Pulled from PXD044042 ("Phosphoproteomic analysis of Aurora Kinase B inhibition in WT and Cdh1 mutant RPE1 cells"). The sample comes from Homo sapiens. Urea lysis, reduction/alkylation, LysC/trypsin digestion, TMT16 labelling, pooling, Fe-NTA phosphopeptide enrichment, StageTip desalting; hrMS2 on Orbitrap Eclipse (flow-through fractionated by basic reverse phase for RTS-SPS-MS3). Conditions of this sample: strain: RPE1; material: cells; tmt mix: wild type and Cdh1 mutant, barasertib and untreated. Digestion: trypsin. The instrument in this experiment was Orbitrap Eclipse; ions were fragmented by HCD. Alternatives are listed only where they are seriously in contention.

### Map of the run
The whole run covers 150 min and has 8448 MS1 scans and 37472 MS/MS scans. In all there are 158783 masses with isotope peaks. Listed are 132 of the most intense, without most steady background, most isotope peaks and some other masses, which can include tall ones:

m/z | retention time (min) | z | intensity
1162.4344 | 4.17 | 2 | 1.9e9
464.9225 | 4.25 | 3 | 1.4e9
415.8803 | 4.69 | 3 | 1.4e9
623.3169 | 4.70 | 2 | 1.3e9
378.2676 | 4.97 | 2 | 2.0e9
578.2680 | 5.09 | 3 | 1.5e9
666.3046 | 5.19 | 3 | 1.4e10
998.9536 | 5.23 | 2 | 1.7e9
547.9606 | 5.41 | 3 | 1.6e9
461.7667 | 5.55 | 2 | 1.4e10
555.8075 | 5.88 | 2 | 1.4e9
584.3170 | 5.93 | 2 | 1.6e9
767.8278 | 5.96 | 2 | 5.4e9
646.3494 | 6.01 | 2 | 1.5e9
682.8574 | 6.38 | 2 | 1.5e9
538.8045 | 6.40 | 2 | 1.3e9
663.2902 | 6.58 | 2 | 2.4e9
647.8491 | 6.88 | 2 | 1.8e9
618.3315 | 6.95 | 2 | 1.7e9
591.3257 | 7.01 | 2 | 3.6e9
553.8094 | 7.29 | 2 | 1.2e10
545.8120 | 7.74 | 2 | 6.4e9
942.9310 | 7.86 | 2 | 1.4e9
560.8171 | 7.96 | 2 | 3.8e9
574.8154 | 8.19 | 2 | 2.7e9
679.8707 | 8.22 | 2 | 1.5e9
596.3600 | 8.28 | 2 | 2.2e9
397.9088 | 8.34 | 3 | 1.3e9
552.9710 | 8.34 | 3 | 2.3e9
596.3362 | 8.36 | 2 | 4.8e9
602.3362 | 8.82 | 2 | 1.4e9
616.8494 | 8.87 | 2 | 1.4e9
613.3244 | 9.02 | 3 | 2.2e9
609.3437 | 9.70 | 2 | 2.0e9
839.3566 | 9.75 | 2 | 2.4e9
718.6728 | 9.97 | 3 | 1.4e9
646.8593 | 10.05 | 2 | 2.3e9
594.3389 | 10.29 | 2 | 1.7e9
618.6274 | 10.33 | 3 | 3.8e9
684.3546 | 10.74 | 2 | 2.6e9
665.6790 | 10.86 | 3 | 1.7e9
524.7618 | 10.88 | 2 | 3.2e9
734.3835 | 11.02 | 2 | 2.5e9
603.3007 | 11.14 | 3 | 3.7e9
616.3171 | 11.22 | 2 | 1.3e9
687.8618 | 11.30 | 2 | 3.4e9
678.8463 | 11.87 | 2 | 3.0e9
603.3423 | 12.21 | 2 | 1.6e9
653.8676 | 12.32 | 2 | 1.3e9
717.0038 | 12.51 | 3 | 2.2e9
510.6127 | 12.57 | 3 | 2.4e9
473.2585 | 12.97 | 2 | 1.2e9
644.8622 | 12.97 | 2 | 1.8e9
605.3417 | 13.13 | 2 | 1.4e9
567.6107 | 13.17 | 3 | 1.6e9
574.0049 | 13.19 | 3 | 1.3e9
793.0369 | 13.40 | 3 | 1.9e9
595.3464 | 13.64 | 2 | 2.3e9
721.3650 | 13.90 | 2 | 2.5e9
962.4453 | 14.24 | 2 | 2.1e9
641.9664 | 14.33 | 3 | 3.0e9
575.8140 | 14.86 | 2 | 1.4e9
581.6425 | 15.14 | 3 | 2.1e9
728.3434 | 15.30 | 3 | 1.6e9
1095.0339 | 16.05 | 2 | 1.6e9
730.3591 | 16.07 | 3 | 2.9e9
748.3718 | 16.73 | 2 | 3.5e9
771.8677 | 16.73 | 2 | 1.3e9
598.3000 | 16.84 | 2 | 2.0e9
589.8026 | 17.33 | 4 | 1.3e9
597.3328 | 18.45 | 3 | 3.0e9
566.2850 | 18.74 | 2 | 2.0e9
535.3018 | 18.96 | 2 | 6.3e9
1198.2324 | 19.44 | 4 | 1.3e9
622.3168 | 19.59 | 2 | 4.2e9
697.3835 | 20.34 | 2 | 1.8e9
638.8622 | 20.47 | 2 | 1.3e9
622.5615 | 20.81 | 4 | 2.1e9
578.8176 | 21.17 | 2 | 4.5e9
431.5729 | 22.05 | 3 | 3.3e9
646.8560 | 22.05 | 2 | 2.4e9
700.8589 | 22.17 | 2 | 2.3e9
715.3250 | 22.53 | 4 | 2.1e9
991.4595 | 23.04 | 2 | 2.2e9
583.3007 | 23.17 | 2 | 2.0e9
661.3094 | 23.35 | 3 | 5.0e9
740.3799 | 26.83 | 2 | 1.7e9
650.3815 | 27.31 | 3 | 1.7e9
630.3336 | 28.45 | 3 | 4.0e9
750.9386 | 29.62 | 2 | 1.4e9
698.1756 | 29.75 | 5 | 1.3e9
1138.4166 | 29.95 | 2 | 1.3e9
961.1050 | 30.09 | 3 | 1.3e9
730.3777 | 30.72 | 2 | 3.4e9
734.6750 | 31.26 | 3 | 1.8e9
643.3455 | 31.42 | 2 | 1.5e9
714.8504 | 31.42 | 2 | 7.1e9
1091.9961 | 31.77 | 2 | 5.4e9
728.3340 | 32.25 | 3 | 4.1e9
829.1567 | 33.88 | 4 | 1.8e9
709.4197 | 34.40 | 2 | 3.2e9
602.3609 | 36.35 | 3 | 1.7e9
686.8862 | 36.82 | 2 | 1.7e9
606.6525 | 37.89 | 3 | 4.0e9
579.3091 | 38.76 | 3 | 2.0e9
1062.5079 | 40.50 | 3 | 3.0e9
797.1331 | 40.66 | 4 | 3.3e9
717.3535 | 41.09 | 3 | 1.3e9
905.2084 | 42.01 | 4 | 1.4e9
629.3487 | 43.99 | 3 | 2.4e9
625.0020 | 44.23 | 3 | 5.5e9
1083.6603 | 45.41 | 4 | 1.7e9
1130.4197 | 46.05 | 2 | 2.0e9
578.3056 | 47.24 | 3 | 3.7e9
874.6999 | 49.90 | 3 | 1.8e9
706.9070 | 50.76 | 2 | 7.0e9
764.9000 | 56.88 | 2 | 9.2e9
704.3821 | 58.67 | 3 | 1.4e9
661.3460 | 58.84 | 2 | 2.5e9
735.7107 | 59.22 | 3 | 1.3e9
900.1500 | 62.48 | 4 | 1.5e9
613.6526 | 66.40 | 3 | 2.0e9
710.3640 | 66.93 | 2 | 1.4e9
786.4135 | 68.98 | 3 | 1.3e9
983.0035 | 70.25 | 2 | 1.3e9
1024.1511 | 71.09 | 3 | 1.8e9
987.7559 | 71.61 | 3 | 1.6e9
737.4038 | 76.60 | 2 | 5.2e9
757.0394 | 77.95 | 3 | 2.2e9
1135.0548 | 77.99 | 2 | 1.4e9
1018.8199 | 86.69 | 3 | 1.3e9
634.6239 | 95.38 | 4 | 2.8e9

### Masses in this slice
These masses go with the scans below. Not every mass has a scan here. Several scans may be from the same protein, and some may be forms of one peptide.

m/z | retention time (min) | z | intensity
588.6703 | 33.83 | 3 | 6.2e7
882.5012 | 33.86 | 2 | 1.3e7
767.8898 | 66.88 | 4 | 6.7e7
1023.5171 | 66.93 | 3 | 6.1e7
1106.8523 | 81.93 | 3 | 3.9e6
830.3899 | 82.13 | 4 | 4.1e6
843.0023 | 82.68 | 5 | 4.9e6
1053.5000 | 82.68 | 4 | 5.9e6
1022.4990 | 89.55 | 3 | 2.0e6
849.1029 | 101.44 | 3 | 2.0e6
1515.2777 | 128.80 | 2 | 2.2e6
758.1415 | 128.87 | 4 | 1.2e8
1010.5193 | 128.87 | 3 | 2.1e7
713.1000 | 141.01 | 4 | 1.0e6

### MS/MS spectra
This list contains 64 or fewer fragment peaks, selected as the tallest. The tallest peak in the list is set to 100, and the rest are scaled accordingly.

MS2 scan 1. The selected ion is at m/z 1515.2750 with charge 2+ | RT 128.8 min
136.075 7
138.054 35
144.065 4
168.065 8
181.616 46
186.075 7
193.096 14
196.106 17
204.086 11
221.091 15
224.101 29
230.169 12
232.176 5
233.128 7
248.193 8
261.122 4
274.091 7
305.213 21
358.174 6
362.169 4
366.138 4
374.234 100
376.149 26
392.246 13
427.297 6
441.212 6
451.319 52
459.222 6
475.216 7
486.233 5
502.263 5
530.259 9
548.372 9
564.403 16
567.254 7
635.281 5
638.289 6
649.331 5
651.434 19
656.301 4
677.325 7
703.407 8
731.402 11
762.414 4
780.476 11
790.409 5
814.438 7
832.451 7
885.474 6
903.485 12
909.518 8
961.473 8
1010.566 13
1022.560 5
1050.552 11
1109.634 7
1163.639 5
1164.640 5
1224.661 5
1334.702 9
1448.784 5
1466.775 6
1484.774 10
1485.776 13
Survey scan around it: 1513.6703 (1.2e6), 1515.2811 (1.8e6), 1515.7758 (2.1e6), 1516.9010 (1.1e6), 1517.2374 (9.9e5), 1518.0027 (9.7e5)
Matched peaks:
m/z 451.319: y1
m/z 376.149: internal PYD
m/z 305.213: whole tag
m/z 651.434: y3
m/z 564.403: y2
m/z 1010.566: y6
m/z 1485.776: y10+i
m/z 903.485: b6-H3PO4
m/z 780.476: y4
m/z 1050.552: y16^2
m/z 731.402: b4-H3PO4
m/z 1484.774: y10
m/z 530.259: internal PPYTA
m/z 1334.702: b10-H3PO4
m/z 909.518: y5
m/z 832.451: b5-H3PO4
m/z 475.216: internal PYDV
m/z 677.325: internal PPYTAF
m/z 1109.634: y7
m/z 136.075: immonium Y
m/z 459.222: internal PPYT
m/z 1466.775: y10-H2O
m/z 358.174: internal PPY
m/z 1164.640: b8-H3PO4+i
m/z 1163.639: b8-H3PO4
m/z 1224.661: y8
m/z 362.169: internal PYT
Leading candidate: (tmtpro)-S(ph)PPYTAFLGNLPYDVTEESIK(tmtpro) (95%) or (tmtpro)-SPPYT(ph)AFLGNLPYDVTEESIK(tmtpro) (5%)

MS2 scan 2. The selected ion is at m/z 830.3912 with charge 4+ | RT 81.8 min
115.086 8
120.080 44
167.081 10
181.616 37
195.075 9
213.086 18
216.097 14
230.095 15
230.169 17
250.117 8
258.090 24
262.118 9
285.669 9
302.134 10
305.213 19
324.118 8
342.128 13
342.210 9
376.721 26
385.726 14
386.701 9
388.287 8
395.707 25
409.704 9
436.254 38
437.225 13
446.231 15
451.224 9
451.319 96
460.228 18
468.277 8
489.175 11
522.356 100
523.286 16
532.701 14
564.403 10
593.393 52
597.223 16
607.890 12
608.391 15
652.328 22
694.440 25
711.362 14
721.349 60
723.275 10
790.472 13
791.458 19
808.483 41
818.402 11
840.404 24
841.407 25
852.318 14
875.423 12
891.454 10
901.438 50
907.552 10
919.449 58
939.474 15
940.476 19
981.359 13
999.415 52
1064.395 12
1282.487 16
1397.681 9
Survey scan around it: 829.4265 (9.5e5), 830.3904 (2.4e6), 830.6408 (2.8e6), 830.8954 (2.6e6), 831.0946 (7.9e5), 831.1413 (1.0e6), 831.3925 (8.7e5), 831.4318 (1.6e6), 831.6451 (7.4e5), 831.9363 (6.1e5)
Matched peaks:
m/z 522.356: y2
m/z 451.319: y1
m/z 721.349: b4-H3PO4
m/z 919.449: b6-H3PO4
m/z 999.415: b6-H2O
m/z 593.393: y3
m/z 120.080: immonium F
m/z 808.483: y5
m/z 436.254: b1
m/z 694.440: y4
m/z 258.090: internal PC(cam)
m/z 652.328: b3
m/z 305.213: whole tag
m/z 791.458: y5-NH3
m/z 523.286: b2
m/z 230.095: internal PC(cam)-CO
m/z 216.097: internal NT
m/z 790.472: y5-H2O
m/z 489.175: internal PC(cam)SGS
m/z 818.402: b5-H3PO4
m/z 302.134: internal TEA
m/z 907.552: y6
Leading candidate: (tmtpro)-MSES(ph)PTPC(cam)SGSSFEETEALVNTAAK(tmtpro) (99%)

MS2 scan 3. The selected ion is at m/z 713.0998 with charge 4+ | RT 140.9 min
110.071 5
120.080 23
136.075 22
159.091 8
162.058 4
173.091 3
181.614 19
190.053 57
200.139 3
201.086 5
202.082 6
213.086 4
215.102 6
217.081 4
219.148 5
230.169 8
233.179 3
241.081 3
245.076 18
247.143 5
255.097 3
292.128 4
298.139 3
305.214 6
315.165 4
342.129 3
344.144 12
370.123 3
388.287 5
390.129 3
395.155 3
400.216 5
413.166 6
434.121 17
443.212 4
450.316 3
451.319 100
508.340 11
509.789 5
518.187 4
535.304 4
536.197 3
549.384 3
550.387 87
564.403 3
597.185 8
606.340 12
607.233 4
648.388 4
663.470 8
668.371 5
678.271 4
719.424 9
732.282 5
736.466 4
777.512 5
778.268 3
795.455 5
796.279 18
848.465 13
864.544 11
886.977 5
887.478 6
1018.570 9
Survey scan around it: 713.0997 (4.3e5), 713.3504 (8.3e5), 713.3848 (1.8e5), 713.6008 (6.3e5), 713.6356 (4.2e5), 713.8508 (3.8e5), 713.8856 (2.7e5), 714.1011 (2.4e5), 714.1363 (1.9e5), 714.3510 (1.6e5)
Matched peaks:
m/z 451.319: y1
m/z 550.387: y2
m/z 190.053: b1
m/z 120.080: immonium F
m/z 136.075: immonium Y
m/z 796.279: b6
m/z 245.076: internal ED
m/z 434.121: b3
m/z 344.144: internal VDE
m/z 864.544: y5
m/z 597.185: b4
m/z 663.470: y3
m/z 202.082: internal SN
m/z 305.214: whole tag
m/z 215.102: internal VD
m/z 777.512: y4
m/z 201.086: internal AE
m/z 247.143: internal FV
m/z 219.148: internal FV-CO
m/z 732.282: b6-CH4SO
m/z 443.212: internal VVDE
m/z 292.128: internal YQ
m/z 217.081: internal ED-CO
m/z 162.058: a1
m/z 315.165: internal SNI
m/z 778.268: b6-H2O
m/z 255.097: b2-CH4SO
m/z 173.091: internal TA
m/z 536.197: internal EDYQ
m/z 370.123: b3-CH4SO
Leading candidate: (ac)-M(ox)EDYQAAEETAFVVDEVSNIVK(tmtpro) (90%)

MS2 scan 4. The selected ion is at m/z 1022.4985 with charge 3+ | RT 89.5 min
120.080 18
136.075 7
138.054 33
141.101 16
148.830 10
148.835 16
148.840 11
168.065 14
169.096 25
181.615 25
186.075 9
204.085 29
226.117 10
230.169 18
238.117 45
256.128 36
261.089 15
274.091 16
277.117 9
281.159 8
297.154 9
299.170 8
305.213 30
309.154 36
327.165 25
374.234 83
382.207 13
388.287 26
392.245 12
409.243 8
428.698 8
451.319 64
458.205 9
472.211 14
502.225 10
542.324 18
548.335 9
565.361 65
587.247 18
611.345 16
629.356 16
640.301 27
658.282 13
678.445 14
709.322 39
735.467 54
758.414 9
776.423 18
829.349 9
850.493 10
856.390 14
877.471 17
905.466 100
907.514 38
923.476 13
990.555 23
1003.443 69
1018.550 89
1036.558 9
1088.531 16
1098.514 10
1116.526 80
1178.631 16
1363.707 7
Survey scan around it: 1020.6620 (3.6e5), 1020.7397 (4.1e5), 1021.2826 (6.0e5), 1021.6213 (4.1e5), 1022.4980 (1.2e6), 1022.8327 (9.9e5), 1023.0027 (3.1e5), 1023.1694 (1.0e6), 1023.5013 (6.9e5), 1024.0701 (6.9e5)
Matched peaks:
m/z 905.466: b6-H3PO4
m/z 1018.550: b7-H3PO4
m/z 1116.526: b7
m/z 1003.443: b6
m/z 565.361: y2
m/z 451.319: y1
m/z 735.467: y4
m/z 238.117: internal PAS-H2O
m/z 709.322: b4-H2O
m/z 907.514: y6
m/z 256.128: internal PAS
m/z 305.213: whole tag
m/z 640.301: b3
m/z 327.165: internal PASA
m/z 169.096: internal PA
m/z 587.247: internal PASAME
m/z 542.324: b3-H3PO4
m/z 120.080: immonium F
m/z 776.423: b5-H3PO4
m/z 141.101: internal PA-CO
m/z 1178.631: y9
m/z 629.356: b4-H3PO4
m/z 1088.531: a7
m/z 261.089: internal ME
m/z 856.390: b5-H2O
m/z 678.445: y3
m/z 472.211: b1
m/z 850.493: y5
m/z 1098.514: b7-H2O
m/z 548.335: y2-NH3
m/z 277.117: internal FE
m/z 458.205: internal PASAM
m/z 1363.707: y11
Leading candidate: (tmtpro)-S(ph)PASFEIPASAMEANGVDGDGLNK(tmtpro) (99%)

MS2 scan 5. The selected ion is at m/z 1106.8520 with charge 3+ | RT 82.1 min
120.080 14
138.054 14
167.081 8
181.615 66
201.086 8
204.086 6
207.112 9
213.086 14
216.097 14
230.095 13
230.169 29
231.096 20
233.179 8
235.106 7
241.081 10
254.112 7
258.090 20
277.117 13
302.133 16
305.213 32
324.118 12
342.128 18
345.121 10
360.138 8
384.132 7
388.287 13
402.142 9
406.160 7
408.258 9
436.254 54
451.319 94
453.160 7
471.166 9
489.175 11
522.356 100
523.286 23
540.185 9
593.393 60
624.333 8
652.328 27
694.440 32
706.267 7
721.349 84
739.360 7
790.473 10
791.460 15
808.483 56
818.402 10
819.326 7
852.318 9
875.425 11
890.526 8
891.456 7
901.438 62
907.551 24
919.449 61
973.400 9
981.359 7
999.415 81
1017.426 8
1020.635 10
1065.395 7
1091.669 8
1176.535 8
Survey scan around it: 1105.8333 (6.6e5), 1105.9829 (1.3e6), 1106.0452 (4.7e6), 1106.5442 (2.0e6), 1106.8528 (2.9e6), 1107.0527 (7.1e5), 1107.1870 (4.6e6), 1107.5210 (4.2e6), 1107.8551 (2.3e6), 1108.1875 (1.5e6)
The same neutral mass as scan 2, in a different charge state and at about the same time. The peaks in common include that scan's b2, b3, y1, y2, y3, y4, y5 and y6.
Matched peaks:
m/z 522.356: y2
m/z 451.319: y1
m/z 721.349: b4-H3PO4
m/z 999.415: b6-H2O
m/z 919.449: b6-H3PO4
m/z 593.393: y3
m/z 808.483: y5
m/z 436.254: b1
m/z 694.440: y4
m/z 305.213: whole tag
m/z 652.328: b3
m/z 907.551: y6
m/z 523.286: b2
m/z 258.090: internal PC(cam)
m/z 231.096: internal ET
m/z 342.128: internal EET-H2O
m/z 302.133: internal TEA
m/z 791.460: y5-NH3
m/z 120.080: immonium F
m/z 216.097: internal NT
m/z 213.086: internal ET-H2O
m/z 230.095: internal PC(cam)-CO
m/z 277.117: internal FE
m/z 489.175: internal PC(cam)SGS
m/z 818.402: b5-H3PO4
m/z 790.473: y5-H2O
m/z 1020.635: y7
m/z 345.121: internal PC(cam)S
m/z 408.258: a1
m/z 207.112: internal SF-CO
m/z 402.142: internal PC(cam)SG
m/z 360.138: internal EET
m/z 201.086: internal EA
m/z 624.333: a3
m/z 1176.535: b8-H3PO4
m/z 1091.669: y8
m/z 890.526: y6-NH3
m/z 1017.426: b6
m/z 235.106: internal SF
m/z 819.326: b4
m/z 406.160: internal FEE
Leading candidate: (tmtpro)-MSES(ph)PTPC(cam)SGSSFEETEALVNTAAK(tmtpro) (95%)

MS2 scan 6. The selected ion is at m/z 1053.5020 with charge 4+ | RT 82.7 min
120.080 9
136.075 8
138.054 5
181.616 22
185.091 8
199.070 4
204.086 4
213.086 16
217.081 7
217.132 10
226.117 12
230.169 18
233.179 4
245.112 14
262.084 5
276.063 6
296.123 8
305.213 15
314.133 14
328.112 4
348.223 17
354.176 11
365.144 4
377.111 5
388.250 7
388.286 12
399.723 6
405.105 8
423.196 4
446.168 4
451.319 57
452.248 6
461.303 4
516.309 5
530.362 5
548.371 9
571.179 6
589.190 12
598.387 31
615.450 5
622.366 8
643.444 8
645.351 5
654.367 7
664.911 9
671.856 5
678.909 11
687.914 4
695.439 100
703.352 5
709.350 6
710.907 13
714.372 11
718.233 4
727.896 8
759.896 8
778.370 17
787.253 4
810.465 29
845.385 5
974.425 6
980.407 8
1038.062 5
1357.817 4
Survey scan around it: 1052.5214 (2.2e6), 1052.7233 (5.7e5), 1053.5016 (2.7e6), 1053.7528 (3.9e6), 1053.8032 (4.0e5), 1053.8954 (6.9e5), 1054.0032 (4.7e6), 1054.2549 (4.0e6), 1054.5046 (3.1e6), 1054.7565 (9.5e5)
Matched peaks:
m/z 695.439: y3
m/z 451.319: y1
m/z 598.387: y2
m/z 810.465: y4
m/z 778.370: b4-H3PO4
m/z 348.223: y3^2
m/z 213.086: internal DP
m/z 305.213: whole tag
m/z 314.133: internal PDT
m/z 710.907: b7-H3PO4^2
m/z 226.117: internal PQ
m/z 589.190: internal PDTC(cam)D
m/z 354.176: internal PQQ
m/z 120.080: immonium F
m/z 185.091: internal DP-CO
m/z 759.896: b7^2
m/z 643.444: internal PK(tmtpro)L
m/z 296.123: internal PDT-H2O
m/z 136.075: immonium Y
m/z 405.105: internal C(cam)DE
m/z 654.367: b6-H3PO4^2
m/z 217.081: internal DT
m/z 276.063: internal C(cam)D
m/z 452.248: b1
m/z 709.350: b3
m/z 703.352: b6^2
m/z 530.362: internal PK(tmtpro)
m/z 377.111: internal DTC(cam)
m/z 516.309: b2-CH4SO
m/z 262.084: internal TC(cam)
m/z 645.351: b3-CH4SO
m/z 365.144: internal SYN
m/z 199.070: internal DT-H2O
m/z 328.112: internal DPD
m/z 718.233: internal PDTC(cam)DE
Leading candidate: (tmtpro)-M(ox)QES(ph)PK(tmtpro)LPQQSYNFDPDTC(cam)DESVDPFK(tmtpro) (90%)

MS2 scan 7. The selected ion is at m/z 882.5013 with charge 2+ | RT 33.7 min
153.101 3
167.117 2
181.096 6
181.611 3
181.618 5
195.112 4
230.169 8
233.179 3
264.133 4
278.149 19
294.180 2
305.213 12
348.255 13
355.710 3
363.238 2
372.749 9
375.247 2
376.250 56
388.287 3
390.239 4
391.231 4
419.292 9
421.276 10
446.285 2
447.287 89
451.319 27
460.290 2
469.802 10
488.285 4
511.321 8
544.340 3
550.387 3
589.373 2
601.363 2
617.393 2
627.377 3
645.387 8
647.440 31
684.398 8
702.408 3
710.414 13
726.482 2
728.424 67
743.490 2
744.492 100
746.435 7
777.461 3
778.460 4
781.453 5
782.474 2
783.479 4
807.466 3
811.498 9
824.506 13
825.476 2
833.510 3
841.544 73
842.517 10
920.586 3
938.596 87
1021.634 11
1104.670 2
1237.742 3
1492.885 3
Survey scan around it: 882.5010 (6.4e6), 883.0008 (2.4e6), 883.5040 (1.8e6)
Matched peaks:
m/z 744.492: y4
m/z 447.287: b2
m/z 938.596: y6
m/z 841.544: y5
m/z 728.424: b5-H3PO4
m/z 376.250: b1
m/z 647.440: y3
m/z 451.319: y1
m/z 348.255: a1
m/z 305.213: whole tag
m/z 1021.634: y7-H3PO4
m/z 469.802: y6^2
m/z 421.276: y5^2
m/z 419.292: a2
m/z 645.387: b4
m/z 511.321: y7-H3PO4^2
m/z 195.112: internal PP
m/z 488.285: internal PPPPV
m/z 391.231: internal PPPV
m/z 833.510: precursor-H3PO4^2
m/z 550.387: y2
m/z 627.377: b4-H2O
m/z 544.340: b3
m/z 167.117: internal PP-CO
m/z 726.482: y4-H2O
m/z 617.393: a4
m/z 825.476: b6-H3PO4
m/z 294.180: internal PPV
Leading candidate: (tmtpro)-AAPTT(ph)PPPPVK(tmtpro) (99%)

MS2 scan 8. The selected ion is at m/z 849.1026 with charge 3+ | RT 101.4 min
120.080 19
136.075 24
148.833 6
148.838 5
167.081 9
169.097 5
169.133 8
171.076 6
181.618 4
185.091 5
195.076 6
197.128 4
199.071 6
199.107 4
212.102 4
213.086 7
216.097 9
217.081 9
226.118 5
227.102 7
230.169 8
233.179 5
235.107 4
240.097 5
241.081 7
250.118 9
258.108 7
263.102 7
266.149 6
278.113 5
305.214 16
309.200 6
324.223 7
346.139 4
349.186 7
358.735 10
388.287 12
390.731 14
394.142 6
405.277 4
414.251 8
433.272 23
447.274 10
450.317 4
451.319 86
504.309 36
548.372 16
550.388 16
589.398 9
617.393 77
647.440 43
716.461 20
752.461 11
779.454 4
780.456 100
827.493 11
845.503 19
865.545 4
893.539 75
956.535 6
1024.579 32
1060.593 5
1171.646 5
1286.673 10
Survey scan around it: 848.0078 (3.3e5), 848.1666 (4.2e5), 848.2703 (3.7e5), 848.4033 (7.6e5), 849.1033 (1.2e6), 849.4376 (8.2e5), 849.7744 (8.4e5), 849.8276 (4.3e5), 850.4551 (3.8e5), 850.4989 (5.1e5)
Matched peaks:
m/z 780.456: b4
m/z 451.319: y1
m/z 617.393: b3
m/z 893.539: b5
m/z 647.440: y3
m/z 504.309: b2
m/z 1024.579: b6
m/z 136.075: immonium Y
m/z 433.272: b1
m/z 716.461: y4-H3PO4
m/z 845.503: y5-H3PO4
m/z 120.080: immonium F
m/z 550.388: y2
m/z 305.214: whole tag
m/z 752.461: a4
m/z 1286.673: b8
m/z 358.735: y4-H3PO4^2
m/z 589.398: a3
m/z 216.097: internal SQ
m/z 217.081: internal DT
m/z 169.133: internal PV-CO
m/z 324.223: y3^2
m/z 258.108: internal QE
m/z 263.102: internal FD
m/z 394.142: internal MFD
m/z 199.071: internal DT-H2O
m/z 1171.646: b7
m/z 240.097: internal QE-H2O
m/z 1060.593: y7-H3PO4
m/z 197.128: internal PV
m/z 405.277: a1
m/z 865.545: a5
m/z 235.107: internal FD-CO
Leading candidate: (tmtpro)-QALYLMFDTSQES(ph)PVK(tmtpro) (99%)

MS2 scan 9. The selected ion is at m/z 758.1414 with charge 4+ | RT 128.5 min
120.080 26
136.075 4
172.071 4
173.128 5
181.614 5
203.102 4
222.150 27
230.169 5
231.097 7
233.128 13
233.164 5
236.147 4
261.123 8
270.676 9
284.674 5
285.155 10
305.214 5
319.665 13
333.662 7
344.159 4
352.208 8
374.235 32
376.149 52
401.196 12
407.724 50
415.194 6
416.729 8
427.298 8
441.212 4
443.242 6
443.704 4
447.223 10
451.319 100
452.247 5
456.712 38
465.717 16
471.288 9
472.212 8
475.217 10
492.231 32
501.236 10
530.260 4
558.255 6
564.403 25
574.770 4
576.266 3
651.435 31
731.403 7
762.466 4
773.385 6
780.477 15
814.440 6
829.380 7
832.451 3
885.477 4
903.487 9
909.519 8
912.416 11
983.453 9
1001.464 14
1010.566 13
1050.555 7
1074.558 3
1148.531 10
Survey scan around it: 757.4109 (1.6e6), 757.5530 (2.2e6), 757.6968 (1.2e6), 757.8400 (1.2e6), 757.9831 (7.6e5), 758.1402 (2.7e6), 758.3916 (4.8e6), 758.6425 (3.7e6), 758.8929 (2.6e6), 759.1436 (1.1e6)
The same neutral mass as scan 1, at another charge and at about the same time. Recurring here: that scan's y1, y2, y3, y4, y5, y6 and y16^2.
Matched peaks:
m/z 451.319: y1
m/z 376.149: internal PYD
m/z 651.435: y3
m/z 120.080: immonium F
m/z 564.403: y2
m/z 780.477: y4
m/z 1001.464: b6
m/z 1010.566: y6
m/z 912.416: b5-H2O
m/z 1148.531: b7
m/z 475.217: internal PYDV
m/z 285.155: internal LGN
m/z 903.487: b6-H3PO4
m/z 471.288: b2-H3PO4
m/z 983.453: b6-H2O
m/z 909.519: y5
m/z 472.212: b1
m/z 1050.555: y16^2
m/z 829.380: b4
m/z 731.403: b4-H3PO4
m/z 305.214: whole tag
m/z 136.075: immonium Y
m/z 530.260: internal PPYTA
m/z 762.466: y4-H2O
m/z 576.266: internal PYDVT
m/z 832.451: b5-H3PO4
Leading candidate: (tmtpro)-S(ph)PPYTAFLGNLPYDVTEESIK(tmtpro) (99%)

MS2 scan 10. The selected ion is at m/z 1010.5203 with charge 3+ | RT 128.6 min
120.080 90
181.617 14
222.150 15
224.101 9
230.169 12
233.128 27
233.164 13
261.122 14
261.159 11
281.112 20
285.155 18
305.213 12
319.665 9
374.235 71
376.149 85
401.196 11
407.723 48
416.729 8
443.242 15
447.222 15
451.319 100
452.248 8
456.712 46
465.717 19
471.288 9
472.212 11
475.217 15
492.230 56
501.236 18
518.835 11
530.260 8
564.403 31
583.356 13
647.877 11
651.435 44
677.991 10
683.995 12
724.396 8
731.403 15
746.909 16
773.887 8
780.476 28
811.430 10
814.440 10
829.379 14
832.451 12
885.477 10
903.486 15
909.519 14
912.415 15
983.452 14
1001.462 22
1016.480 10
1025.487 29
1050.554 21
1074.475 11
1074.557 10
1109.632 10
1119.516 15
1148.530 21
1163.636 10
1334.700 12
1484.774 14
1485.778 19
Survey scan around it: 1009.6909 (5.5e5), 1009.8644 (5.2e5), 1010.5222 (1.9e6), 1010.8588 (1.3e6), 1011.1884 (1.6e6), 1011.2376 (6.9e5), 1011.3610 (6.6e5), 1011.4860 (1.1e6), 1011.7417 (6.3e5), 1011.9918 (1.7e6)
Same neutral mass as scan 9, in a different charge state and at about the same time. Shared peaks include scan 9's b6, b7, y1, y2, y3, y4, y5 and y16^2.
Matched peaks:
m/z 451.319: y1
m/z 120.080: immonium F
m/z 376.149: internal PYD
m/z 651.435: y3
m/z 564.403: y2
m/z 780.476: y4
m/z 1001.462: b6
m/z 1148.530: b7
m/z 1050.554: y16^2
m/z 1485.778: y10+i
m/z 285.155: internal LGN
m/z 912.415: b5-H2O
m/z 731.403: b4-H3PO4
m/z 475.217: internal PYDV
m/z 903.486: b6-H3PO4
m/z 1484.774: y10
m/z 909.519: y5
m/z 983.452: b6-H2O
m/z 829.379: b4
m/z 305.213: whole tag
m/z 1334.700: b10-H3PO4
m/z 832.451: b5-H3PO4
m/z 472.212: b1
m/z 1163.636: b8-H3PO4
m/z 1109.632: y7
m/z 471.288: b2-H3PO4
m/z 530.260: internal PPYTA
Leading candidate: (tmtpro)-S(ph)PPYTAFLGNLPYDVTEESIK(tmtpro) (99%)

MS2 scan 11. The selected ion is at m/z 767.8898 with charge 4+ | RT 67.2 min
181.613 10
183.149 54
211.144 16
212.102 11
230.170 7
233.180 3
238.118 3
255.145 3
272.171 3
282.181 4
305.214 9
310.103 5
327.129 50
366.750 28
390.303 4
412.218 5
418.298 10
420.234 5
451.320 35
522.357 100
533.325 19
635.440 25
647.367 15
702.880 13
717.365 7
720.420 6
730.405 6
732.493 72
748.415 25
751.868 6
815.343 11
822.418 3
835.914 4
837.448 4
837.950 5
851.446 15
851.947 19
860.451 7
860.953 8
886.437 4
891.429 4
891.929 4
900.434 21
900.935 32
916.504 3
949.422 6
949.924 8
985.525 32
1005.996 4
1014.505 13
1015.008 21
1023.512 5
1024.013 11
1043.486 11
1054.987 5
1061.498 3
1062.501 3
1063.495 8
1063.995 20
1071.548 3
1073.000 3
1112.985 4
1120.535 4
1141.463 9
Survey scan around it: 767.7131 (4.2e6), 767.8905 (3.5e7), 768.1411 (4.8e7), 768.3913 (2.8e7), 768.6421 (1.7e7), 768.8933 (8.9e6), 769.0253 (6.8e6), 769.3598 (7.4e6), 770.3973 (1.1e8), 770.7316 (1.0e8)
Matched peaks:
m/z 522.357: y2
m/z 732.493: y4
m/z 183.149: internal IP-CO
m/z 327.129: internal PND
m/z 451.320: y1
m/z 985.525: b7-H3PO4
m/z 900.935: b14-H3PO4^2+i
m/z 366.750: y4^2
m/z 635.440: y3
m/z 748.415: b4
m/z 900.434: b14-H3PO4^2
m/z 1063.995: b17-H3PO4^2+i
m/z 533.325: b2
m/z 211.144: internal IP
m/z 647.367: b3
m/z 212.102: internal PN
m/z 418.298: b1
m/z 305.214: whole tag
m/z 949.924: b14^2+i
m/z 1063.495: b17-H3PO4^2
m/z 717.365: b10^2
m/z 720.420: a4
m/z 949.422: b14^2
m/z 751.868: b11-H3PO4^2
m/z 730.405: b4-H2O
m/z 1023.512: precursor^3
m/z 835.914: b13-H3PO4^2
m/z 282.181: internal PIA
m/z 390.303: a1
m/z 916.504: b6
Leading candidate: (tmtpro)-LDNTPAS(ph)PPRS(ph)PAEPNDIPIAK(tmtpro) (99%)

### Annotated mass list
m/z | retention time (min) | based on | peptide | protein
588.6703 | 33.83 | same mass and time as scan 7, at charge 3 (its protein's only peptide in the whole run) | (tmtpro)-AAPTT(ph)PPPPVK(tmtpro) | NCKIPSD (rests on one peptide)
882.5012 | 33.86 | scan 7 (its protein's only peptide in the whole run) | (tmtpro)-AAPTT(ph)PPPPVK(tmtpro) | NCKIPSD (rests on one peptide)
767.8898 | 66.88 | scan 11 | (tmtpro)-LDNTPAS(ph)PPRS(ph)PAEPNDIPIAK(tmtpro) | TACC2
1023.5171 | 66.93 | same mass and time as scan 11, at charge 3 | (tmtpro)-LDNTPAS(ph)PPRS(ph)PAEPNDIPIAK(tmtpro) | TACC2
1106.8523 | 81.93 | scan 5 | (tmtpro)-MSES(ph)PTPC(cam)SGSSFEETEALVNTAAK(tmtpro) | TACC2
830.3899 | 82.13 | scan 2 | (tmtpro)-MSES(ph)PTPC(cam)SGSSFEETEALVNTAAK(tmtpro) | TACC2
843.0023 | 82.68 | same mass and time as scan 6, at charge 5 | (tmtpro)-M(ox)QES(ph)PK(tmtpro)LPQQSYNFDPDTC(cam)DESVDPFK(tmtpro) | TACC2
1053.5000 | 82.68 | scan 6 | (tmtpro)-M(ox)QES(ph)PK(tmtpro)LPQQSYNFDPDTC(cam)DESVDPFK(tmtpro) | TACC2
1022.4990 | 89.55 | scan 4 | (tmtpro)-S(ph)PASFEIPASAMEANGVDGDGLNK(tmtpro) | TACC2
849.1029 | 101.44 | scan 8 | (tmtpro)-QALYLMFDTSQES(ph)PVK(tmtpro) | TACC2
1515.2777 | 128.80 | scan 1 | (tmtpro)-S(ph)PPYTAFLGNLPYDVTEESIK(tmtpro) (site uncertain) | EIF4B
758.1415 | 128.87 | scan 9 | (tmtpro)-S(ph)PPYTAFLGNLPYDVTEESIK(tmtpro) | EIF4B
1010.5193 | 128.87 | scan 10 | (tmtpro)-S(ph)PPYTAFLGNLPYDVTEESIK(tmtpro) | EIF4B
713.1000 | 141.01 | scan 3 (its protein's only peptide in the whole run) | (ac)-M(ox)EDYQAAEETAFVVDEVSNIVK(tmtpro) | DYNLT1 (rests on one peptide)

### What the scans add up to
- Scans 2, 4, 5, 6, 8 and 11: 5 peptides of Transforming acidic coiled-coil-containing protein 2 (TACC2, O95359). These scans cover residues 2311-2332, 2356-2382, 2394-2417, 2545-2560 and 2566-2590 of its 2948 residues.